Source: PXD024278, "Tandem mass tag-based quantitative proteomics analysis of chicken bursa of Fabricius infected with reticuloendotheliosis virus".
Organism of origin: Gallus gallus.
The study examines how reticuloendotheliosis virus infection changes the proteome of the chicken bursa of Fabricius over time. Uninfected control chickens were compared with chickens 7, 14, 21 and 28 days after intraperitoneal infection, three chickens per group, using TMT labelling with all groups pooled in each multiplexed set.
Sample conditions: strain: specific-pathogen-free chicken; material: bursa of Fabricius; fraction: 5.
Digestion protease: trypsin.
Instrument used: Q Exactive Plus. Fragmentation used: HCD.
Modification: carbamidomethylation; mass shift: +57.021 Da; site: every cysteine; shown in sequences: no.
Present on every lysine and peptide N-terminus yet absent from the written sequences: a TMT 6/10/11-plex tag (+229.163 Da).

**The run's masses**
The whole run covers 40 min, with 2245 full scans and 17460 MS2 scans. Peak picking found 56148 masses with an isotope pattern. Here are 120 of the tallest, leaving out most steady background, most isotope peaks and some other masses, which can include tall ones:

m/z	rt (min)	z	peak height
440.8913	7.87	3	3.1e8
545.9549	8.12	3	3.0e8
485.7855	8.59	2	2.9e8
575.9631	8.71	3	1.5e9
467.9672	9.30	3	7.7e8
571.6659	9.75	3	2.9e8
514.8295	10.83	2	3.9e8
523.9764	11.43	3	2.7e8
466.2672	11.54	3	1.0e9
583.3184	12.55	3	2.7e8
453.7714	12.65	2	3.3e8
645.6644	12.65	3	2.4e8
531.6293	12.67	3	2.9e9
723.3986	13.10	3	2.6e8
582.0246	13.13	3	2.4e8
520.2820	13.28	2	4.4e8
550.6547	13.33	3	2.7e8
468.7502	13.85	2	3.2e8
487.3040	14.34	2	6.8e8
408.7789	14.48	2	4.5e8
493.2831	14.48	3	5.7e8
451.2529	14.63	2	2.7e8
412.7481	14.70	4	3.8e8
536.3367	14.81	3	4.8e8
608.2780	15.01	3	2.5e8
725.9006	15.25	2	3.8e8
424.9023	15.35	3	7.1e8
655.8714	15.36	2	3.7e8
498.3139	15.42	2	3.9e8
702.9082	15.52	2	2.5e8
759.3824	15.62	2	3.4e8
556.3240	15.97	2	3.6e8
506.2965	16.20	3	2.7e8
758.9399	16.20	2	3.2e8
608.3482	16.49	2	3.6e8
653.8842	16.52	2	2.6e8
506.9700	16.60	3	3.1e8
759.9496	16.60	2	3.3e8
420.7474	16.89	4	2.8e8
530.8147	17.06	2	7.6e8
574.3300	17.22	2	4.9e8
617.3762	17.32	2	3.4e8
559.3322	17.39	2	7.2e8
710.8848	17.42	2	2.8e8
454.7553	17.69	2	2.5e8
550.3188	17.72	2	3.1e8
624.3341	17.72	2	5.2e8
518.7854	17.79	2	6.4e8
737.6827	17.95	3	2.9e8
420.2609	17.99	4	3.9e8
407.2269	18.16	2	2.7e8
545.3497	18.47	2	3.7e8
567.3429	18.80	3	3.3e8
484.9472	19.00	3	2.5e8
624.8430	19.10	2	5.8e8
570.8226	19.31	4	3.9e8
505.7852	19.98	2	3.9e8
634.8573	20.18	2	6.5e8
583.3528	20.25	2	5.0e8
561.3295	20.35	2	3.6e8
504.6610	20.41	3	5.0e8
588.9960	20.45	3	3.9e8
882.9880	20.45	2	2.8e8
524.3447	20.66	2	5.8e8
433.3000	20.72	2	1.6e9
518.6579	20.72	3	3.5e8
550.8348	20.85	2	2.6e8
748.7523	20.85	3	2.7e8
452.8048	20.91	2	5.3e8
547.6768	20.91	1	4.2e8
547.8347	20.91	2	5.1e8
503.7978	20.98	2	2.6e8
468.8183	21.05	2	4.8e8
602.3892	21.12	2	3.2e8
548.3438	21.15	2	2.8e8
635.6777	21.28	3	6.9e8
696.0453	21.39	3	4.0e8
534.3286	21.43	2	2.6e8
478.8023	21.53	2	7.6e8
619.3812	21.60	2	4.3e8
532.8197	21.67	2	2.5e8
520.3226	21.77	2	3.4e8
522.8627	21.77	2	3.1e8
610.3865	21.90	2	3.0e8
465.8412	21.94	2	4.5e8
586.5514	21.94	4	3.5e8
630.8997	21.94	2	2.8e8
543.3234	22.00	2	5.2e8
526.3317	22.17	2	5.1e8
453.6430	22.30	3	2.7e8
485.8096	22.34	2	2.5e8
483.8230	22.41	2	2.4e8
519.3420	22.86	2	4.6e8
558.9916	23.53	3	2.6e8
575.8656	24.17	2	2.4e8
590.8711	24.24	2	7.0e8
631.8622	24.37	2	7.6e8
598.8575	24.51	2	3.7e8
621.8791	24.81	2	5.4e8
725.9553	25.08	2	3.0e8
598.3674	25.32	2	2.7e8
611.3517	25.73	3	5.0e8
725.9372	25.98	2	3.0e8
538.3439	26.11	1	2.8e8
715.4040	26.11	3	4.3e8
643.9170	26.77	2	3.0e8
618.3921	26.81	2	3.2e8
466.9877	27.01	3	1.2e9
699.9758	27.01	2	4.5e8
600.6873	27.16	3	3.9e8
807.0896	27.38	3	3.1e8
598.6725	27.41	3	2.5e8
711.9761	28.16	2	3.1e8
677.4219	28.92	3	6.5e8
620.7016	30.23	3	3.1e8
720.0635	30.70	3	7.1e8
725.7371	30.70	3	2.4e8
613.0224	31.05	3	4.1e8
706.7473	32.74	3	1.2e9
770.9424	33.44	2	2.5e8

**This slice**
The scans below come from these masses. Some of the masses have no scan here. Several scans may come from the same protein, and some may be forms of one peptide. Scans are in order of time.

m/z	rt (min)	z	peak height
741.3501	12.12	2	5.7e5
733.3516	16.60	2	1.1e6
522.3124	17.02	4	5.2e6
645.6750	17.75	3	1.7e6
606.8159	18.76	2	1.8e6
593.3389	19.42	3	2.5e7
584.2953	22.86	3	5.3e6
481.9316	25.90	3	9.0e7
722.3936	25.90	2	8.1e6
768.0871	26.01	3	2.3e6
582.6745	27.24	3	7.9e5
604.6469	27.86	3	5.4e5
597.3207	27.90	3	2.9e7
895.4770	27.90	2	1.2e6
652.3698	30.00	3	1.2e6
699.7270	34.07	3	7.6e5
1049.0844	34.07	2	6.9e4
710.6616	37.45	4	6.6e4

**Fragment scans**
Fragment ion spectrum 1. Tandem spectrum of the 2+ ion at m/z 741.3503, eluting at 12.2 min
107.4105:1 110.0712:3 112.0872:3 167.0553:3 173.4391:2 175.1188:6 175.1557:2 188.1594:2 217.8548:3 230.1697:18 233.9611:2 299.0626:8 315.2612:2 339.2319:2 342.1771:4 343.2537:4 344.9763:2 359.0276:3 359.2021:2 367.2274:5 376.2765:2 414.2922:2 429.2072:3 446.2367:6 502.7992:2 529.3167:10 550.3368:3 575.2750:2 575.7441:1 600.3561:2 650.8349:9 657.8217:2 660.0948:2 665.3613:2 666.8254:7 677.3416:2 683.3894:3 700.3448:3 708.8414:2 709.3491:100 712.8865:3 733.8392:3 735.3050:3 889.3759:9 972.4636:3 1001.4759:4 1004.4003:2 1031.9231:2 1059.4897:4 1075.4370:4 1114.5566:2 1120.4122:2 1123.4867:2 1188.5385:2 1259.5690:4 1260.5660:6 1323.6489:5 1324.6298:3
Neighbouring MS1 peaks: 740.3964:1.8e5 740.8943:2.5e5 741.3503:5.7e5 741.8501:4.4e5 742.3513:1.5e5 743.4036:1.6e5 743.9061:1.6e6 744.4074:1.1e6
Sequences that fit:
1. LADAM(+15.99)CESPSR	high, 99%
Protein: BCAS3 microtubule associated cell migration factor (BCAS3, A0A8V1AC88)
Peak labels: 175.1188 is y1, 359.2021 is y3, 446.2367 is y4, 575.2750 is y5, 735.3050 is y6, 343.2537 is b1, 414.2922 is b2, 529.3167 is b3, 600.3561 is b4, 1123.4867 is b8, 342.1771 is y3-NH3, 429.2072 is y4-NH3, 889.3759 is y8-CH4SO, 683.3894 is b5-CH4SO, 972.4636 is b7-CH4SO, 1059.4897 is b8-CH4SO, 315.2612 is a1, 709.3491 is p-CH4SO²⁺, 112.0872 is imm(R-NH3), 230.1697 is intact tag

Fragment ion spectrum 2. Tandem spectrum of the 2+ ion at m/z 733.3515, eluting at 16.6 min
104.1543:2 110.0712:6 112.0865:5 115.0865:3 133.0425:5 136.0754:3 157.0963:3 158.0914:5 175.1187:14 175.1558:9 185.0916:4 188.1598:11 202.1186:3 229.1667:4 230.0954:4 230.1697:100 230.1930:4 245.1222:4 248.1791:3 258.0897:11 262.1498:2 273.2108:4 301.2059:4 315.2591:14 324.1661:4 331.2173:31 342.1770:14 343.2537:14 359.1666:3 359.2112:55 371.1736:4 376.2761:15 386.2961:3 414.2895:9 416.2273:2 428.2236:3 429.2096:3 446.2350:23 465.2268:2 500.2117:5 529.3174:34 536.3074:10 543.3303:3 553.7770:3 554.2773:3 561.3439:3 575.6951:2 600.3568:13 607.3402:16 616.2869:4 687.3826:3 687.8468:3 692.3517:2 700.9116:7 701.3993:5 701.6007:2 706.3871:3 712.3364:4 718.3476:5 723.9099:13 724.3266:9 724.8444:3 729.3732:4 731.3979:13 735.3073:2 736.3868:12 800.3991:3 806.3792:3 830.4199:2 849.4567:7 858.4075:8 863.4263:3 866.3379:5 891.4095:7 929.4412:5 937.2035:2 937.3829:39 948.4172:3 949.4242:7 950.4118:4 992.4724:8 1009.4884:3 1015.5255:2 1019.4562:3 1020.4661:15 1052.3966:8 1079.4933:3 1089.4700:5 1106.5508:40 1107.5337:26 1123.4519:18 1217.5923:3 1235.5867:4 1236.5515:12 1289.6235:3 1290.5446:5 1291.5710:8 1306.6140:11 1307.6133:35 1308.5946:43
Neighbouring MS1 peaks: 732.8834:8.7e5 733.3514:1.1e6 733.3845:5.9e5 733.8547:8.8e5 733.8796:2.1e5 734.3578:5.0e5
Relative to scan 1, this peptide measures about 16.00 Da lighter. Shared peaks include scan 1's b1, b2, b3, b4, y1, y4 and y6.
Sequences that fit:
1. LADAMCESPSR	high, 99%
Protein: BCAS3 microtubule associated cell migration factor (BCAS3, A0A8V1AC88)
Peak labels: 175.1187 is y1, 262.1498 is y2, 446.2350 is y4, 735.3073 is y6, 866.3379 is y7, 937.3829 is y8, 1123.4519 is y10, 343.2537 is b1, 414.2895 is b2, 529.3174 is b3, 600.3568 is b4, 731.3979 is b5, 1020.4661 is b7, 1291.5710 is b10, 158.0914 is y1-NH3, 245.1222 is y2-NH3, 342.1770 is y3-NH3, 428.2236 is y4-H2O, 429.2096 is y4-NH3, 315.2591 is a1, 386.2961 is a2, 992.4724 is a7, 724.8444 is p-NH3²⁺, 112.0865 is imm(R-NH3), 133.0425 is imm(C(cam)), 230.1697 is intact tag

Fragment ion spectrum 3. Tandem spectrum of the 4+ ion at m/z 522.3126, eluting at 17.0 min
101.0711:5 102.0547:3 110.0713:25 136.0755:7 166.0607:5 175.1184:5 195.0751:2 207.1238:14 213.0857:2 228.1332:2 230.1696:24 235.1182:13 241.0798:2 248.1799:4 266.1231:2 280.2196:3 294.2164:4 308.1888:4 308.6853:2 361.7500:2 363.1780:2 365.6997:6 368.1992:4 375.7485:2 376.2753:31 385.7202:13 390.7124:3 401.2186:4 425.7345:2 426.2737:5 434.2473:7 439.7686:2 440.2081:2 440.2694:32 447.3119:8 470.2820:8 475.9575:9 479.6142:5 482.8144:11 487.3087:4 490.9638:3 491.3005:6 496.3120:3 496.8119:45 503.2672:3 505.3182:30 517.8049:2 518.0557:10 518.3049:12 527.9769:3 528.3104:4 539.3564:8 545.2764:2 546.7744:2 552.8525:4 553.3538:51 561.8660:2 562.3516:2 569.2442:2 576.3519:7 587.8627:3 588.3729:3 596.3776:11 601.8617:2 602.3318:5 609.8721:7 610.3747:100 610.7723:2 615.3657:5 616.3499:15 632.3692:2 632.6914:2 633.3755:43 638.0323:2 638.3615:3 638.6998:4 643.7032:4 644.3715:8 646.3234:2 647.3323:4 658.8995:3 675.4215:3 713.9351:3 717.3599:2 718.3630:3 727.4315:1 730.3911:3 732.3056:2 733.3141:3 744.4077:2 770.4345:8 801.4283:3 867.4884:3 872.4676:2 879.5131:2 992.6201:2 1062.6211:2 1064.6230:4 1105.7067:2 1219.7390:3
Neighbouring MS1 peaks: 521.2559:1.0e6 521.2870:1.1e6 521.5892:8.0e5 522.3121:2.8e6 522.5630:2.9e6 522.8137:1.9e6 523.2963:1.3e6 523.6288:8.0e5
Sequences that fit:
1. KYELLNPHQEK	high, 99%
Protein: POF1B actin binding protein (POF1B, A0A8V0Z5M6)
Peak labels: 376.2753 is y1, 505.3182 is y2, 633.3755 is y3, 770.4345 is y4, 385.7202 is y4²⁺, 867.4884 is y5, 434.2473 is y5²⁺, 294.2164 is b1²⁺, 375.7485 is b2²⁺, 440.2694 is b3²⁺, 992.6201 is b4, 496.8119 is b4²⁺, 1105.7067 is b5, 553.3538 is b5²⁺, 1219.7390 is b6, 610.3747 is b6²⁺, 658.8995 is b7²⁺, 727.4315 is b8²⁺, 527.9769 is b9³⁺, 487.3087 is y2-H2O, 615.3657 is y3-H2O, 616.3499 is y3-NH3, 308.1888 is y3-H2O²⁺, 425.7345 is y5-NH3²⁺, 601.8617 is b6-NH3²⁺, 517.8049 is p-H2O⁴⁺, 518.0557 is p-NH3⁴⁺, 207.1238 is int. PH-CO, 228.1332 is int. LN, 235.1182 is int. PH, 266.1231 is int. HQ, 363.1780 is int. PHQ, 101.0711 is imm(Q), 102.0547 is imm(E), 110.0713 is imm(H), 136.0755 is imm(Y), 230.1696 is intact tag, 518.3049 is p-NH3⁴⁺ iso1, 528.3104 is b9³⁺ iso1

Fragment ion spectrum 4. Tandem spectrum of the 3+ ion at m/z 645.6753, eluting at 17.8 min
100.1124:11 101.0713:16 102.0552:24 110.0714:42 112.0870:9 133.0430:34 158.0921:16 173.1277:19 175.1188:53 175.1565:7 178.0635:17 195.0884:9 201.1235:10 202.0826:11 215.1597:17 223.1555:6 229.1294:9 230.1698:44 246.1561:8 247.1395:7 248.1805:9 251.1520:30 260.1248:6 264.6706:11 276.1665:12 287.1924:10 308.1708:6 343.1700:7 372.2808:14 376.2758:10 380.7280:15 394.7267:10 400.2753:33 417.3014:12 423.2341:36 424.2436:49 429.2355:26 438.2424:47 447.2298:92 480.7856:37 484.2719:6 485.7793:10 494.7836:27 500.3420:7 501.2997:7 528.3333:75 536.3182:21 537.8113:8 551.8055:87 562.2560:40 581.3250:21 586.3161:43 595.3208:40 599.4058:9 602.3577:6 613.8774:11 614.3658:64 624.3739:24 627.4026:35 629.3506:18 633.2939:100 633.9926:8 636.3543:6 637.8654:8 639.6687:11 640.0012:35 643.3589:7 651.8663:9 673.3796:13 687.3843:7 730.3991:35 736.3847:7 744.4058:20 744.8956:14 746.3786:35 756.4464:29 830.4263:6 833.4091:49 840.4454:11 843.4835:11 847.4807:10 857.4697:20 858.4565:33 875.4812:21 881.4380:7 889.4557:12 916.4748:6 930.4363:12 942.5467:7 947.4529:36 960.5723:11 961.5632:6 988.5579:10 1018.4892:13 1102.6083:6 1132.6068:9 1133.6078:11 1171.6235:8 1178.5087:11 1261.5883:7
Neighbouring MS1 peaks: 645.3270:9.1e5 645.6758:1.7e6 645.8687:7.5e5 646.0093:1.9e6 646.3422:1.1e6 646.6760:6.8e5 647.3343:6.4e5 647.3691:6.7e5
Sequences that fit:
1. RDISSSLNSLADSNAR	high, 99%
Protein: Metastasis associated 1 family member 2 (MTA2, A0A8V0XCH4)
Peak labels: 175.1188 is y1, 246.1561 is y2, 447.2298 is y4, 562.2560 is y5, 633.2939 is y6, 746.3786 is y7, 833.4091 is y8, 947.4529 is y9, 501.2997 is b2, 251.1520 is b2²⁺, 394.7267 is b5²⁺, 875.4812 is b6, 438.2424 is b6²⁺, 988.5579 is b7, 494.7836 is b7²⁺, 1102.6083 is b8, 551.8055 is b8²⁺, 595.3208 is b9²⁺, 651.8663 is b10²⁺, 687.3843 is b11²⁺, 744.8956 is b12²⁺, 158.0921 is y1-NH3, 229.1294 is y2-NH3, 343.1700 is y3-NH3, 484.2719 is b2-NH3, 857.4697 is b6-H2O, 858.4565 is b6-NH3, 429.2355 is b6-H2O²⁺, 485.7793 is b7-H2O²⁺, 1171.6235 is b9-H2O, 586.3161 is b9-H2O²⁺, 736.3847 is b12-NH3²⁺, 847.4807 is a6, 960.5723 is a7, 639.6687 is p-H2O³⁺, 640.0012 is p-NH3³⁺, 173.1277 is int. IS-CO, 201.1235 is int. IS, 202.0826 is int. NS, 112.0870 is imm(R-NH3), 230.1698 is intact tag

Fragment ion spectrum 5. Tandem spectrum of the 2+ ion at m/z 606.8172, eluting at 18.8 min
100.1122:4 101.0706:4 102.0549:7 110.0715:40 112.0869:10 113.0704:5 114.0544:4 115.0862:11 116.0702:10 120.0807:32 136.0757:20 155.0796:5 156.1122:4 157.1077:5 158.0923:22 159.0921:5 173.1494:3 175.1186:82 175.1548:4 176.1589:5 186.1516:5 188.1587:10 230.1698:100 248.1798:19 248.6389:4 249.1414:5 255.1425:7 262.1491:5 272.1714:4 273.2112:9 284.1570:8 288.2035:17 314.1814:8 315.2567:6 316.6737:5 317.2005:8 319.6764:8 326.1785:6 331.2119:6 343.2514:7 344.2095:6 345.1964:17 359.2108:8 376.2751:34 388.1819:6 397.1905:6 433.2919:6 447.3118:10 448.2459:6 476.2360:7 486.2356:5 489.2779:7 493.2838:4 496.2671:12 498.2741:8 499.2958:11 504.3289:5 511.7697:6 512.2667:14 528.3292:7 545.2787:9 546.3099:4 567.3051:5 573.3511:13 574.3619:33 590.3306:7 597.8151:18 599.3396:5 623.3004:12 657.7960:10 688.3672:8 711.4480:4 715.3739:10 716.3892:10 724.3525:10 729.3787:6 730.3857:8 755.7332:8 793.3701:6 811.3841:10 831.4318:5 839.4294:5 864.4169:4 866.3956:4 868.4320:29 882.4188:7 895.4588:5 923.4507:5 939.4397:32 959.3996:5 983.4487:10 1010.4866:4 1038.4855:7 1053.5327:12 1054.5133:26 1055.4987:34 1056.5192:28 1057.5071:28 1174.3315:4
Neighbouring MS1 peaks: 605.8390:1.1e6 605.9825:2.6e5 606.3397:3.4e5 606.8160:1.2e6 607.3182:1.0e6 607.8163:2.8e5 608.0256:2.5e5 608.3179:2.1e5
Sequences that fit:
1. DMFTSAGVR	high, 99%
Protein: tRNA nucleotidyl transferase 1 (TRNT1, A0A1D5P668)
Peak labels: 175.1186 is y1, 331.2119 is y3, 489.2779 is y5, 590.3306 is y6, 868.4320 is y8, 345.1964 is b1, 476.2360 is b2, 623.3004 is b3, 724.3525 is b4, 811.3841 is b5, 882.4188 is b6, 939.4397 is b7, 157.1077 is y1-H2O, 158.0923 is y1-NH3, 314.1814 is y3-NH3, 793.3701 is b5-H2O, 864.4169 is b6-H2O, 317.2005 is a1, 448.2459 is a2, 597.8151 is p-H2O²⁺, 112.0869 is imm(R-NH3), 120.0807 is imm(F), 230.1698 is intact tag

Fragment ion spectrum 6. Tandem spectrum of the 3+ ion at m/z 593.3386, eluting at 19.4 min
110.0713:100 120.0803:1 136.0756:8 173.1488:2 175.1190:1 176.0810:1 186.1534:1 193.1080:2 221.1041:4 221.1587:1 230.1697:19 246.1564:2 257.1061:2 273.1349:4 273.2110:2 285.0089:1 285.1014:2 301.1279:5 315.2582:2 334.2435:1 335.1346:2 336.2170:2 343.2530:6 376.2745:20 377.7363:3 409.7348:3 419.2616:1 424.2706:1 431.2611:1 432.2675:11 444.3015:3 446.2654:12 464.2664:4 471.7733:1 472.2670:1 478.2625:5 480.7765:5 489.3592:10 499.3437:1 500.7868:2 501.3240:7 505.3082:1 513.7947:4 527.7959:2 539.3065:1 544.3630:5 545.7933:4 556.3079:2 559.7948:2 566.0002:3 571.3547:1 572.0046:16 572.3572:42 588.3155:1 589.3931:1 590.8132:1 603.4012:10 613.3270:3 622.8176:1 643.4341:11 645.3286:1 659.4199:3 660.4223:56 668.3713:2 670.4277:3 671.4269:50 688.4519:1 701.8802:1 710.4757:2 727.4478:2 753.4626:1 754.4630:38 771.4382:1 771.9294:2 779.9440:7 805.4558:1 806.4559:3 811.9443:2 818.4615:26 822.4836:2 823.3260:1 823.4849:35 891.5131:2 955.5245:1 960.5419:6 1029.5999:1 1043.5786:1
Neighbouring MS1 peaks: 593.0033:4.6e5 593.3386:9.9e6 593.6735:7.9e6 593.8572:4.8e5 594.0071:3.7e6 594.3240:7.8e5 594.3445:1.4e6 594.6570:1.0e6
Sequences that fit:
1. LTGAVM(+15.99)HYGNLK	high, 99%
Protein: Myosin-1B (MYH1B, P02565) (or a close relative)
Peak labels: 376.2745 is y1, 489.3592 is y2, 603.4012 is y3, 660.4223 is y4, 823.4849 is y5, 960.5419 is y6, 480.7765 is y6²⁺, 343.2530 is b1, 444.3015 is b2, 501.3240 is b3, 572.3572 is b4, 671.4269 is b5, 818.4615 is b6, 955.5245 is b7, 478.2625 is b7²⁺, 559.7948 is b8²⁺, 645.3286 is b10²⁺, 806.4559 is y5-NH3, 472.2670 is y6-NH3²⁺, 1043.5786 is y7-CH4SO, 754.4630 is b6-CH4SO, 315.2582 is a1, 544.3630 is a4, 643.4341 is a5, 572.0046 is p-CH4SO³⁺, 257.1061 is int. M(+15.99)H-CO, 273.1349 is int. HY-CO, 285.1014 is int. M(+15.99)H, 301.1279 is int. HY, 335.1346 is int. YGN, 110.0713 is imm(H), 136.0756 is imm(Y), 230.1697 is intact tag

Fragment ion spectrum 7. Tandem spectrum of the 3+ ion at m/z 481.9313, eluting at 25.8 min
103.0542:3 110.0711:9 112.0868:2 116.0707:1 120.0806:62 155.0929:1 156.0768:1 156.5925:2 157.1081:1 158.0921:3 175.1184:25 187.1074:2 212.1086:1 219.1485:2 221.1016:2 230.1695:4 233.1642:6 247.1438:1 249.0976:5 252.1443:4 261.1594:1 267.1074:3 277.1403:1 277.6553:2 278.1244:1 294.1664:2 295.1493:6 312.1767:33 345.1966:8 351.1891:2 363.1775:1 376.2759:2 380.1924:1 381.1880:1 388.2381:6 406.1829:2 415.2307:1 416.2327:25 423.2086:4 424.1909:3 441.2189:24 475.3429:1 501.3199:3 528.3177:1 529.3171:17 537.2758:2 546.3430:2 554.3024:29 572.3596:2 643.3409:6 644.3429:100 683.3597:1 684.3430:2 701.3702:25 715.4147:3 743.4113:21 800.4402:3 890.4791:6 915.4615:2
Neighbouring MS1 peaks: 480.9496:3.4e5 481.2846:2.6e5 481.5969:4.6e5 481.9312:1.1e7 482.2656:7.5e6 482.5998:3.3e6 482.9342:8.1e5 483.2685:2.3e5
Sequences that fit:
1. DALDVFIEHR	high, 99%
Protein: MCM N-terminal domain-containing protein (A0A8V0X5A6)
Peak labels: 175.1184 is y1, 312.1767 is y2, 156.5925 is y2²⁺, 441.2189 is y3, 554.3024 is y4, 277.6553 is y4²⁺, 701.3702 is y5, 351.1891 is y5²⁺, 800.4402 is y6, 915.4615 is y7, 345.1966 is b1, 416.2327 is b2, 529.3171 is b3, 644.3429 is b4, 743.4113 is b5, 890.4791 is b6, 157.1081 is y1-H2O, 158.0921 is y1-NH3, 294.1664 is y2-H2O, 295.1493 is y2-NH3, 423.2086 is y3-H2O, 424.1909 is y3-NH3, 212.1086 is y3-H2O²⁺, 537.2758 is y4-NH3, 683.3597 is y5-H2O, 684.3430 is y5-NH3, 388.2381 is a2, 501.3199 is a3, 715.4147 is a5, 219.1485 is int. VF-CO, 233.1642 is int. FI-CO, 247.1438 is int. VF, 249.0976 is int. EH-H2O, 261.1594 is int. FI, 267.1074 is int. EH, 380.1924 is int. IEH, 110.0711 is imm(H), 112.0868 is imm(R-NH3), 120.0806 is imm(F), 230.1695 is intact tag

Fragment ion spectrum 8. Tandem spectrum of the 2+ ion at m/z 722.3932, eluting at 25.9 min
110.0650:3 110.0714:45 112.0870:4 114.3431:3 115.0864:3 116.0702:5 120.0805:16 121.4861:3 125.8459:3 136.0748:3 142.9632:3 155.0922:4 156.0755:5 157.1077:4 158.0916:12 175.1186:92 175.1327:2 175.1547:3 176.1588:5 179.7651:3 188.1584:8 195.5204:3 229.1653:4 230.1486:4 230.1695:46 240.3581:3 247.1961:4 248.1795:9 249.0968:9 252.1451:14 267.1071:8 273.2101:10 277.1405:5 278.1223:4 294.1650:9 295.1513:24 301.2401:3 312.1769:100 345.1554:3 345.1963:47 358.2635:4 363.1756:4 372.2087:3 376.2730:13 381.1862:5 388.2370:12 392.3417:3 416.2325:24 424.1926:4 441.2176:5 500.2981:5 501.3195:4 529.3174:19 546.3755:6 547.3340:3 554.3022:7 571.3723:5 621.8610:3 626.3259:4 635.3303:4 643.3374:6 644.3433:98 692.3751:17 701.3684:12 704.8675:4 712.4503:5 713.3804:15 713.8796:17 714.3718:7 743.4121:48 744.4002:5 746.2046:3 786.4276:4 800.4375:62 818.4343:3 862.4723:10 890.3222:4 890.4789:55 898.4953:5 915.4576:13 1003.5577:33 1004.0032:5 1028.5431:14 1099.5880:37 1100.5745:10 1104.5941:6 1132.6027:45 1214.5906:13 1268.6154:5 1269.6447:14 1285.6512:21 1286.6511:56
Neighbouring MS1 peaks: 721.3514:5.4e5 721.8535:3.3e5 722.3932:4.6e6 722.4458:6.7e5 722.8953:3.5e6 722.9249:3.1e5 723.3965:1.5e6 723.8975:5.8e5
Same neutral mass as scan 7, at another charge and at about the same time. Shared peaks include scan 7's b6, y1, y2, y3, y4, y5, y6 and y7.
Sequences that fit:
1. DALDVFIEHR	high, 99%
Protein: MCM N-terminal domain-containing protein (A0A8V0X5A6)
Peak labels: 175.1186 is y1, 312.1769 is y2, 441.2176 is y3, 554.3022 is y4, 701.3684 is y5, 800.4375 is y6, 915.4576 is y7, 1028.5431 is y8, 1099.5880 is y9, 345.1963 is b1, 416.2325 is b2, 529.3174 is b3, 644.3433 is b4, 743.4121 is b5, 890.4789 is b6, 1003.5577 is b7, 1132.6027 is b8, 1269.6447 is b9, 635.3303 is b9²⁺, 157.1077 is y1-H2O, 158.0916 is y1-NH3, 294.1650 is y2-H2O, 295.1513 is y2-NH3, 424.1926 is y3-NH3, 626.3259 is b4-H2O, 388.2370 is a2, 501.3195 is a3, 713.3804 is p-H2O²⁺, 713.8796 is p-NH3²⁺, 249.0968 is int. EH-H2O, 267.1071 is int. EH, 110.0714 is imm(H), 112.0870 is imm(R-NH3), 120.0805 is imm(F), 230.1695 is intact tag

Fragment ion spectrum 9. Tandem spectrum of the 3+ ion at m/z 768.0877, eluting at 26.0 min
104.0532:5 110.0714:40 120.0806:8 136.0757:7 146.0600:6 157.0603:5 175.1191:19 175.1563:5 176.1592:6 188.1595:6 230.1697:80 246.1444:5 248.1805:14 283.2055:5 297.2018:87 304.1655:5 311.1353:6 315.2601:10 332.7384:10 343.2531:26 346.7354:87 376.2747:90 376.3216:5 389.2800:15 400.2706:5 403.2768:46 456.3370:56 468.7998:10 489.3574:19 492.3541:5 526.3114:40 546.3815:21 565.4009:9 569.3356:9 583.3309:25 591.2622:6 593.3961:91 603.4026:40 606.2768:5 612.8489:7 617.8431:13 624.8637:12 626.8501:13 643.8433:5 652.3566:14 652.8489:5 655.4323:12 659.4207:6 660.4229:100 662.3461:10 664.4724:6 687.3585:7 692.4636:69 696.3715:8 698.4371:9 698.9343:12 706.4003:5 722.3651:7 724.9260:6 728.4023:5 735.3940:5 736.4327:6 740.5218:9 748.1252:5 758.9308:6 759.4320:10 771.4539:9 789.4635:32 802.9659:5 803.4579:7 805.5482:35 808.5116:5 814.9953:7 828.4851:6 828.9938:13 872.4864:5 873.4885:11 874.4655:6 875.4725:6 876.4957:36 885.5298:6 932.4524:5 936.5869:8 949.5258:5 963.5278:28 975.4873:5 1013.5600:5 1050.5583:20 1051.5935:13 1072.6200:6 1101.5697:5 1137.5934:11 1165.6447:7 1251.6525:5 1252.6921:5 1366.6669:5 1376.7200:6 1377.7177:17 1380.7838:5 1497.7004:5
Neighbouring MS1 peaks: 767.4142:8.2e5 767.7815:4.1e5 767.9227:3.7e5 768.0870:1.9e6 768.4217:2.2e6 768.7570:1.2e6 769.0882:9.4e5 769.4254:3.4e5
Sequences that fit:
1. LIHVIMDNSSSSEGGGLK	high, 99%
Protein: Lysine-specific demethylase (KDM3B, A0A8V0YN65)
Peak labels: 376.2747 is y1, 489.3574 is y2, 546.3815 is y3, 603.4026 is y4, 660.4229 is y5, 789.4635 is y6, 876.4957 is y7, 963.5278 is y8, 1050.5583 is y9, 1137.5934 is y10, 1366.6669 is y12, 1497.7004 is y13, 343.2531 is b1, 456.3370 is b2, 593.3961 is b3, 297.2018 is b3²⁺, 692.4636 is b4, 346.7354 is b4²⁺, 805.5482 is b5, 403.2768 is b5²⁺, 936.5869 is b6, 468.7998 is b6²⁺, 526.3114 is b7²⁺, 583.3309 is b8²⁺, 1252.6921 is b9, 626.8501 is b9²⁺, 771.4539 is y6-H2O, 617.8431 is b9-H2O²⁺, 315.2601 is a1, 565.4009 is a3, 664.4724 is a4, 104.0532 is imm(M), 110.0714 is imm(H), 230.1697 is intact tag

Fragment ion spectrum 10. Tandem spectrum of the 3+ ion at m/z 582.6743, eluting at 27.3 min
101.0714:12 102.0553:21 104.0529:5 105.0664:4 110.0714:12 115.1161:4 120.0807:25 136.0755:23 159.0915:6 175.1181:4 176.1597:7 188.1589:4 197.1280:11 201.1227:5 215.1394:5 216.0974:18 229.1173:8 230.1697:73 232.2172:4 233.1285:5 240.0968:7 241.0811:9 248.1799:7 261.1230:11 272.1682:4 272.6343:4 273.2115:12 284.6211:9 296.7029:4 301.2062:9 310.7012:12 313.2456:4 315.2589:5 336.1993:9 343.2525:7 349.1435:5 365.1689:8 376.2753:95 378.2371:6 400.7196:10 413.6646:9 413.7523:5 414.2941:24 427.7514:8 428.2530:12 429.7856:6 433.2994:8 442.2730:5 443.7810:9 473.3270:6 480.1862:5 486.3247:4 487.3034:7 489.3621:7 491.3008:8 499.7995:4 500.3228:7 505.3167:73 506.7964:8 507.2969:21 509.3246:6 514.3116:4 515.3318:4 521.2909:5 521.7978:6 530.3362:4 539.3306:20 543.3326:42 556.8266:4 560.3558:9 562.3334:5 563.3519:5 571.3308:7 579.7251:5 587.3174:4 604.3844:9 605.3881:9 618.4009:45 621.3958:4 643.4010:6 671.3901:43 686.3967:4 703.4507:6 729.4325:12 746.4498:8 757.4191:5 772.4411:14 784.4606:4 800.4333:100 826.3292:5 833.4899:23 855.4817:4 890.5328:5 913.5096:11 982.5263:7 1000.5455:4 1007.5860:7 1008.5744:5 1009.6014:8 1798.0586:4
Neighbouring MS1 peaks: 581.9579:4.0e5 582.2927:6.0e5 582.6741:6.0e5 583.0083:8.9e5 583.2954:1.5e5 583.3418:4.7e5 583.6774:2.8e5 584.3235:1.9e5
Sequences that fit:
1. ALEQEISQLEK	high, 99%
Protein: Coiled-coil domain containing 88B (CCDC88B, A0A8V0YYQ5)
Peak labels: 376.2753 is y1, 505.3167 is y2, 618.4009 is y3, 833.4899 is y5, 301.2062 is b1, 414.2941 is b2, 543.3326 is b3, 671.3901 is b4, 800.4333 is b5, 913.5096 is b6, 1000.5455 is b7, 487.3034 is y2-H2O, 729.4325 is y4-NH3, 273.2115 is a1, 515.3318 is a3, 772.4411 is a5, 201.1227 is int. IS, 216.0974 is int. SQ, 101.0714 is imm(Q), 102.0553 is imm(E), 230.1697 is intact tag

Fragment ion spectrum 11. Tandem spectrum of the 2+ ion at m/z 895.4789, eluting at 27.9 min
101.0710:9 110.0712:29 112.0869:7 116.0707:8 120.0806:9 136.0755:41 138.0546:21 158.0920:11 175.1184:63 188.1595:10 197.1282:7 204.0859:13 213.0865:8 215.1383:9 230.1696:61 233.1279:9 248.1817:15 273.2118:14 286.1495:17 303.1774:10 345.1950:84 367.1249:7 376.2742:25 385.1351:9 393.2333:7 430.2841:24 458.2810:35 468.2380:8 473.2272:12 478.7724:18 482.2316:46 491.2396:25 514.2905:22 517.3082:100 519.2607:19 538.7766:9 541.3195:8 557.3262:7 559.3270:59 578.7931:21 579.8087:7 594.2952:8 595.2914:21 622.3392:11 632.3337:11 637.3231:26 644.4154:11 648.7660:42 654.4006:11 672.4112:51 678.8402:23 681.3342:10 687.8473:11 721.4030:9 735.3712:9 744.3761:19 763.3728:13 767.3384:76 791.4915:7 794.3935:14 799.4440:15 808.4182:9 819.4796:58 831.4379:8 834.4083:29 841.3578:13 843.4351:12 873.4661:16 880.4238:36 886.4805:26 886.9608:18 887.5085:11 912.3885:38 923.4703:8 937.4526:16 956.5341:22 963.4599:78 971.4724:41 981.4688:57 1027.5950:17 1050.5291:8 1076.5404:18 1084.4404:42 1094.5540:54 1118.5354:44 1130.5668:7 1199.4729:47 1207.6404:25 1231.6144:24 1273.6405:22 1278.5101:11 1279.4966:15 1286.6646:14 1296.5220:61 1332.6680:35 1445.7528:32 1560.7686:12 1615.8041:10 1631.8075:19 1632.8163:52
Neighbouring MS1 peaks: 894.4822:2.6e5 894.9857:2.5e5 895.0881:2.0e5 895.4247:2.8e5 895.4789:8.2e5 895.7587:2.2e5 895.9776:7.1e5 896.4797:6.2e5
Sequences that fit:
1. DITLFHAMDTLQR	high, 99%
Protein: Metastasis associated 1 family member 2 (MTA2, A0A8V0XCH4)
Peak labels: 175.1184 is y1, 303.1774 is y2, 517.3082 is y4, 632.3337 is y5, 763.3728 is y6, 834.4083 is y7, 971.4724 is y8, 1118.5354 is y9, 1231.6144 is y10, 1332.6680 is y11, 1445.7528 is y12, 345.1950 is b1, 458.2810 is b2, 559.3270 is b3, 672.4112 is b4, 819.4796 is b5, 956.5341 is b6, 478.7724 is b6²⁺, 514.2905 is b7²⁺, 579.8087 is b8²⁺, 1273.6405 is b9, 637.3231 is b9²⁺, 687.8473 is b10²⁺, 808.4182 is b12²⁺, 158.0920 is y1-NH3, 286.1495 is y2-NH3, 541.3195 is b3-H2O, 654.4006 is b4-H2O, 678.8402 is b10-H2O²⁺, 430.2841 is a2, 644.4154 is a4, 886.9608 is p-NH3²⁺, 197.1282 is int. IT-H2O, 215.1383 is int. IT, 101.0710 is imm(Q), 110.0712 is imm(H), 112.0869 is imm(R-NH3), 120.0806 is imm(F), 230.1696 is intact tag

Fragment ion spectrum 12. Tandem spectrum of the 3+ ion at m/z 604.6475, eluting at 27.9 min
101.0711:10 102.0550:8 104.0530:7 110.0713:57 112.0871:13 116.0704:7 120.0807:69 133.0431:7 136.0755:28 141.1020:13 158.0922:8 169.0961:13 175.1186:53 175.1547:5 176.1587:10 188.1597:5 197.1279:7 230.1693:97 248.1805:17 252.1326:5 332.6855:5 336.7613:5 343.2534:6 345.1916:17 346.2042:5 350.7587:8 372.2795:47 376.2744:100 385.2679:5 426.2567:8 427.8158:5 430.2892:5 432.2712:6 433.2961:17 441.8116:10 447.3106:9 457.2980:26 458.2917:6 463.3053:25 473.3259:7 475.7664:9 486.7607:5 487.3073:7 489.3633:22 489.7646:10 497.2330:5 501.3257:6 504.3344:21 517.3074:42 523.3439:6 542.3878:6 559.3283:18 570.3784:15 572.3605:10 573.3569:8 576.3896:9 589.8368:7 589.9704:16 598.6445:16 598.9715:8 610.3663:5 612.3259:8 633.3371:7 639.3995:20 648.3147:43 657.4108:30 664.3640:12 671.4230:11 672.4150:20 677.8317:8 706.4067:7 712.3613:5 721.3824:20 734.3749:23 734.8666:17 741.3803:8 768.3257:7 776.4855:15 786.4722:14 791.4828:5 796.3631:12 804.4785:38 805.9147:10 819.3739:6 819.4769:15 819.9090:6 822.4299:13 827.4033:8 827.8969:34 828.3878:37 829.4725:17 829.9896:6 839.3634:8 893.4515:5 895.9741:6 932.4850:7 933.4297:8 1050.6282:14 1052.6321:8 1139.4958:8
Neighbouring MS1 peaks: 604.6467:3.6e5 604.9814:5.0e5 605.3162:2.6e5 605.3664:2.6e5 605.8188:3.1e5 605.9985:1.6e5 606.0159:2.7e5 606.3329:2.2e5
Against scan 11, the neutral mass is about 21.98 Da heavier. Shared peaks include scan 11's b1, b3, b4, b5, y1 and y4. Moved by the same mass, divided by the ion's charge: scan 11's b9²⁺ to 648.3147.
Sequences that fit:
1. DITLFHAMDTLQR and a sodium ion in place of a proton (+21.982 Da), position not fixed by the fragments	fairly high, 90%
Protein: Metastasis associated 1 family member 2 (MTA2, A0A8V0XCH4)
Peak labels: 175.1186 is y1, 517.3074 is y4, 497.2330 is y8²⁺, 677.8317 is y11²⁺, 734.3749 is y12²⁺, 345.1916 is b1, 559.3283 is b3, 672.4150 is b4, 819.4769 is b5, 648.3147 is b9²⁺, 158.0922 is y1-NH3, 768.3257 is y6-NH3, 839.3634 is y7-NH3, 430.2892 is a2, 791.4828 is a5, 598.6445 is p-H2O³⁺, 598.9715 is p-NH3³⁺, 101.0711 is imm(Q), 104.0530 is imm(M), 110.0713 is imm(H), 112.0871 is imm(R-NH3), 120.0807 is imm(F), 230.1693 is intact tag

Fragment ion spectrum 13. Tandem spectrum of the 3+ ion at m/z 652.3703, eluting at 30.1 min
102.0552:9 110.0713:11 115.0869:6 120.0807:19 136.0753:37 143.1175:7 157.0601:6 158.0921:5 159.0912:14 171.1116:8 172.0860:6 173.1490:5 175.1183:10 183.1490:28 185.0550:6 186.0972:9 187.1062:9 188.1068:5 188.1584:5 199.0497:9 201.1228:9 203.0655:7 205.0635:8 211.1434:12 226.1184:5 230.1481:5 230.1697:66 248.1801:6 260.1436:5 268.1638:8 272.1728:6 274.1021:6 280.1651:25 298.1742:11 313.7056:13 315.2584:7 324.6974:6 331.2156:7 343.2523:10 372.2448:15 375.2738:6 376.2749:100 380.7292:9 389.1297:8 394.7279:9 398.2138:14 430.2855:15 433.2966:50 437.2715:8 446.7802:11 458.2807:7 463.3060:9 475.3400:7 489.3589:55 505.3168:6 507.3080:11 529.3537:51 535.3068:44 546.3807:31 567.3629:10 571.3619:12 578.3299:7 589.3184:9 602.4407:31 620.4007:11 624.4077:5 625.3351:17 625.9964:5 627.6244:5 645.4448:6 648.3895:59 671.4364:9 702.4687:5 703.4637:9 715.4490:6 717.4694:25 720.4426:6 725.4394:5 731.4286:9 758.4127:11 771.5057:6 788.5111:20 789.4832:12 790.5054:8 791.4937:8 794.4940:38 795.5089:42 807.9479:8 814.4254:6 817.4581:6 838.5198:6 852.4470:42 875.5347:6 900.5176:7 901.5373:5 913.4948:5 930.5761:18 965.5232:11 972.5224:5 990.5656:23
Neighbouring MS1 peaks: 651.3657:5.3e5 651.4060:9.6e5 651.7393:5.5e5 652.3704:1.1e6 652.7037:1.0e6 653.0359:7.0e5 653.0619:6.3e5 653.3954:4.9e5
Sequences that fit:
1. AAYLM(+15.99)GLN(+0.98)SADLLK	fairly high, 90%
Protein: Myosin-1B (MYH1B, P02565)
Peak labels: 376.2749 is y1, 489.3589 is y2, 602.4407 is y3, 717.4694 is y4, 788.5111 is y5, 875.5347 is y6, 990.5656 is y7, 372.2448 is b2, 535.3068 is b3, 648.3895 is b4, 852.4470 is b6, 965.5232 is b7, 731.4286 is b5-CH4SO, 901.5373 is b7-CH4SO, 507.3080 is a3, 274.1021 is int. N(+0.98)SA, 389.1297 is int. N(+0.98)SAD, 136.0753 is imm(Y), 230.1697 is intact tag

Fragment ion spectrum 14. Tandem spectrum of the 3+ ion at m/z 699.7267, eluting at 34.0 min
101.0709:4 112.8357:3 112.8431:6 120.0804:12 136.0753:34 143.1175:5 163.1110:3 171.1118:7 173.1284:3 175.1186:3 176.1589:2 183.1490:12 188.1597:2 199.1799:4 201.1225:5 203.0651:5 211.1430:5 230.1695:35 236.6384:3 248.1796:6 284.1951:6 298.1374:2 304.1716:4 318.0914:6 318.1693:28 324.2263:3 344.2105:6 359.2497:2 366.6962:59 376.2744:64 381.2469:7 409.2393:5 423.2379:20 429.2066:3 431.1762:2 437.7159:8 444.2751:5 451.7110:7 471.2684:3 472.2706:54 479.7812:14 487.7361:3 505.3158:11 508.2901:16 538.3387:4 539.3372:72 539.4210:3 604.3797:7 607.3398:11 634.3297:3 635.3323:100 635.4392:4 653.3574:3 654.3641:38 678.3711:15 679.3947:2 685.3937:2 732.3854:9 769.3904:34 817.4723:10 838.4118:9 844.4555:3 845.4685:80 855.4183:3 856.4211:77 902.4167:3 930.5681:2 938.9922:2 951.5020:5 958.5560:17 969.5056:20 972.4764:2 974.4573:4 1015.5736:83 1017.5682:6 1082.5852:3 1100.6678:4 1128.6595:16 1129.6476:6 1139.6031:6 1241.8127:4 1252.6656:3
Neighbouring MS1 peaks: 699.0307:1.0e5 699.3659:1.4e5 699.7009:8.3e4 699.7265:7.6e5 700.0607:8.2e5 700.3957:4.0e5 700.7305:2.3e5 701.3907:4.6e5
Sequences that fit:
1. NQYPILGLLSDDYK	high, 99%
Protein: POF1B actin binding protein (POF1B, A0A8V0Z5M6)
Peak labels: 376.2744 is y1, 539.3372 is y2, 654.3641 is y3, 769.3904 is y4, 856.4211 is y5, 969.5056 is y6, 1082.5852 is y7, 1139.6031 is y8, 344.2105 is b1, 472.2706 is b2, 635.3323 is b3, 732.3854 is b4, 845.4685 is b5, 958.5560 is b6, 1015.5736 is b7, 1128.6595 is b8, 359.2497 is y1-NH3, 838.4118 is y5-H2O, 951.5020 is y6-H2O, 444.2751 is a2, 607.3398 is a3, 817.4723 is a5, 1100.6678 is a8, 143.1175 is int. LG-CO, 171.1118 is int. LG, 173.1284 is int. LS-CO, 183.1490 is int. PI-CO, 201.1225 is int. LS, 203.0651 is int. SD, 211.1430 is int. PI, 284.1951 is int. ILG, 318.0914 is int. SDD, 324.2263 is int. PIL, 381.2469 is int. PILG, 431.1762 is int. LSDD, 101.0709 is imm(Q), 136.0753 is imm(Y), 230.1695 is intact tag

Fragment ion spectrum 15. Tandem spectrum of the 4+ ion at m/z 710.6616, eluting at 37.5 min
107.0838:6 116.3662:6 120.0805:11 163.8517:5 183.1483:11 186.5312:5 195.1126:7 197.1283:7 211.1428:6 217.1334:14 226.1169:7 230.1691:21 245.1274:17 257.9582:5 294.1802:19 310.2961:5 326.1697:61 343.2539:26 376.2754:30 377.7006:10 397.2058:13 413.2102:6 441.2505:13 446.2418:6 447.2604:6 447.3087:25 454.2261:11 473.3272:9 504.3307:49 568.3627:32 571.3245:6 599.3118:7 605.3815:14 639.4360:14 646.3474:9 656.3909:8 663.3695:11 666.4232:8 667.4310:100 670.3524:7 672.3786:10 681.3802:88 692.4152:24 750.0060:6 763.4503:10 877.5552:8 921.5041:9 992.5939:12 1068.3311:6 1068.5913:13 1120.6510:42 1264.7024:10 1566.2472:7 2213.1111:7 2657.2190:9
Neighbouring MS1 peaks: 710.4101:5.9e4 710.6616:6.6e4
Sequences that fit:
1. LPQVPLDAGIPFPPVFSAASTGAK with an M+1 precursor	high, 99%
Protein: Lysine-specific demethylase (KDM3B, A0A8V0YN65)
Peak labels: 376.2754 is y1, 447.3087 is y2, 504.3307 is y3, 605.3815 is y4, 692.4152 is y5, 763.4503 is y6, 921.5041 is y8, 1068.5913 is y9, 1264.7024 is y11, 681.3802 is y12²⁺, 343.2539 is b1, 568.3627 is b3, 667.4310 is b4, 877.5552 is b6, 992.5939 is b7, 1120.6510 is b9, 672.3786 is y12-H2O²⁺, 639.4360 is a4, 183.1483 is int. PL-CO, 195.1126 is int. PP, 197.1283 is int. VP, 211.1428 is int. PL, 217.1334 is int. PF-CO, 226.1169 is int. PQ, 245.1274 is int. PF, 294.1802 is int. PPV, 326.1697 is int. PLD, 397.2058 is int. PLDA, 441.2505 is int. FPPV, 454.2261 is int. PLDAG, 599.3118 is int. PPVFSA, 120.0805 is imm(F), 230.1691 is intact tag

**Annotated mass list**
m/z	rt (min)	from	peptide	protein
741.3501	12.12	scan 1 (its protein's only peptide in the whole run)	LADAM(+15.99)CESPSR	BCAS3 (rests on one peptide)
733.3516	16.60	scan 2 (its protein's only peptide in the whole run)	LADAMCESPSR	BCAS3 (rests on one peptide)
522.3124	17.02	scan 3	KYELLNPHQEK	POF1B
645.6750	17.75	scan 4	RDISSSLNSLADSNAR	MTA2
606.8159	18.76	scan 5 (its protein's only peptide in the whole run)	DMFTSAGVR	TRNT1 (rests on one peptide)
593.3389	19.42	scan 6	LTGAVM(+15.99)HYGNLK	MYH1B (or a close relative)
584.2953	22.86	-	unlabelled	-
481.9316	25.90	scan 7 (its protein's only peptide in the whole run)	DALDVFIEHR	MCM N-terminal domain-containing protein (A0A8V0X5A6) (rests on one peptide)
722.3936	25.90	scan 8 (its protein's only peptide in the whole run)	DALDVFIEHR	MCM N-terminal domain-containing protein (A0A8V0X5A6) (rests on one peptide)
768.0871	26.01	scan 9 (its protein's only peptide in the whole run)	LIHVIMDNSSSSEGGGLK	KDM3B (rests on one peptide)
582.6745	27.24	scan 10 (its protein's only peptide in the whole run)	ALEQEISQLEK	CCDC88B (rests on one peptide)
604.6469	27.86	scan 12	DITLFHAMDTLQR with a sodium ion in place of a proton (+21.982 Da) (unlocalised)	MTA2
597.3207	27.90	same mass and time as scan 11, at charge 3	DITLFHAMDTLQR	MTA2
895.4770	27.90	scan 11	DITLFHAMDTLQR	MTA2
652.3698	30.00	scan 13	AAYLM(+15.99)GLN(+0.98)SADLLK	MYH1B
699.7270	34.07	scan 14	NQYPILGLLSDDYK	POF1B
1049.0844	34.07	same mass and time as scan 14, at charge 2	NQYPILGLLSDDYK	POF1B
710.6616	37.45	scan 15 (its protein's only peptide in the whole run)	LPQVPLDAGIPFPPVFSAASTGAK with an M+1 precursor	KDM3B (rests on one peptide)

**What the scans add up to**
- Scans 3 and 14: 2 peptides of POF1B actin binding protein (POF1B, A0A8V0Z5M6). These scans cover residues 171-181 and 552-565 of its 588 residues.
- Scans 4, 11 and 12: 2 peptides of Metastasis associated 1 family member 2 (MTA2, A0A8V0XCH4). These scans cover residues 49-64 and 228-240 of its 606 residues.
- Scans 6 and 13: 2 peptides of Myosin-1B (MYH1B, P02565). These scans cover residues 355-366 and 387-400 of its 1940 residues. 1 of the peptides could also come from a close relative.
- Scans 9 and 15: 2 peptides of Lysine-specific demethylase (KDM3B, A0A8V0YN65). These scans cover residues 275-292 and 1317-1340 of its 1774 residues.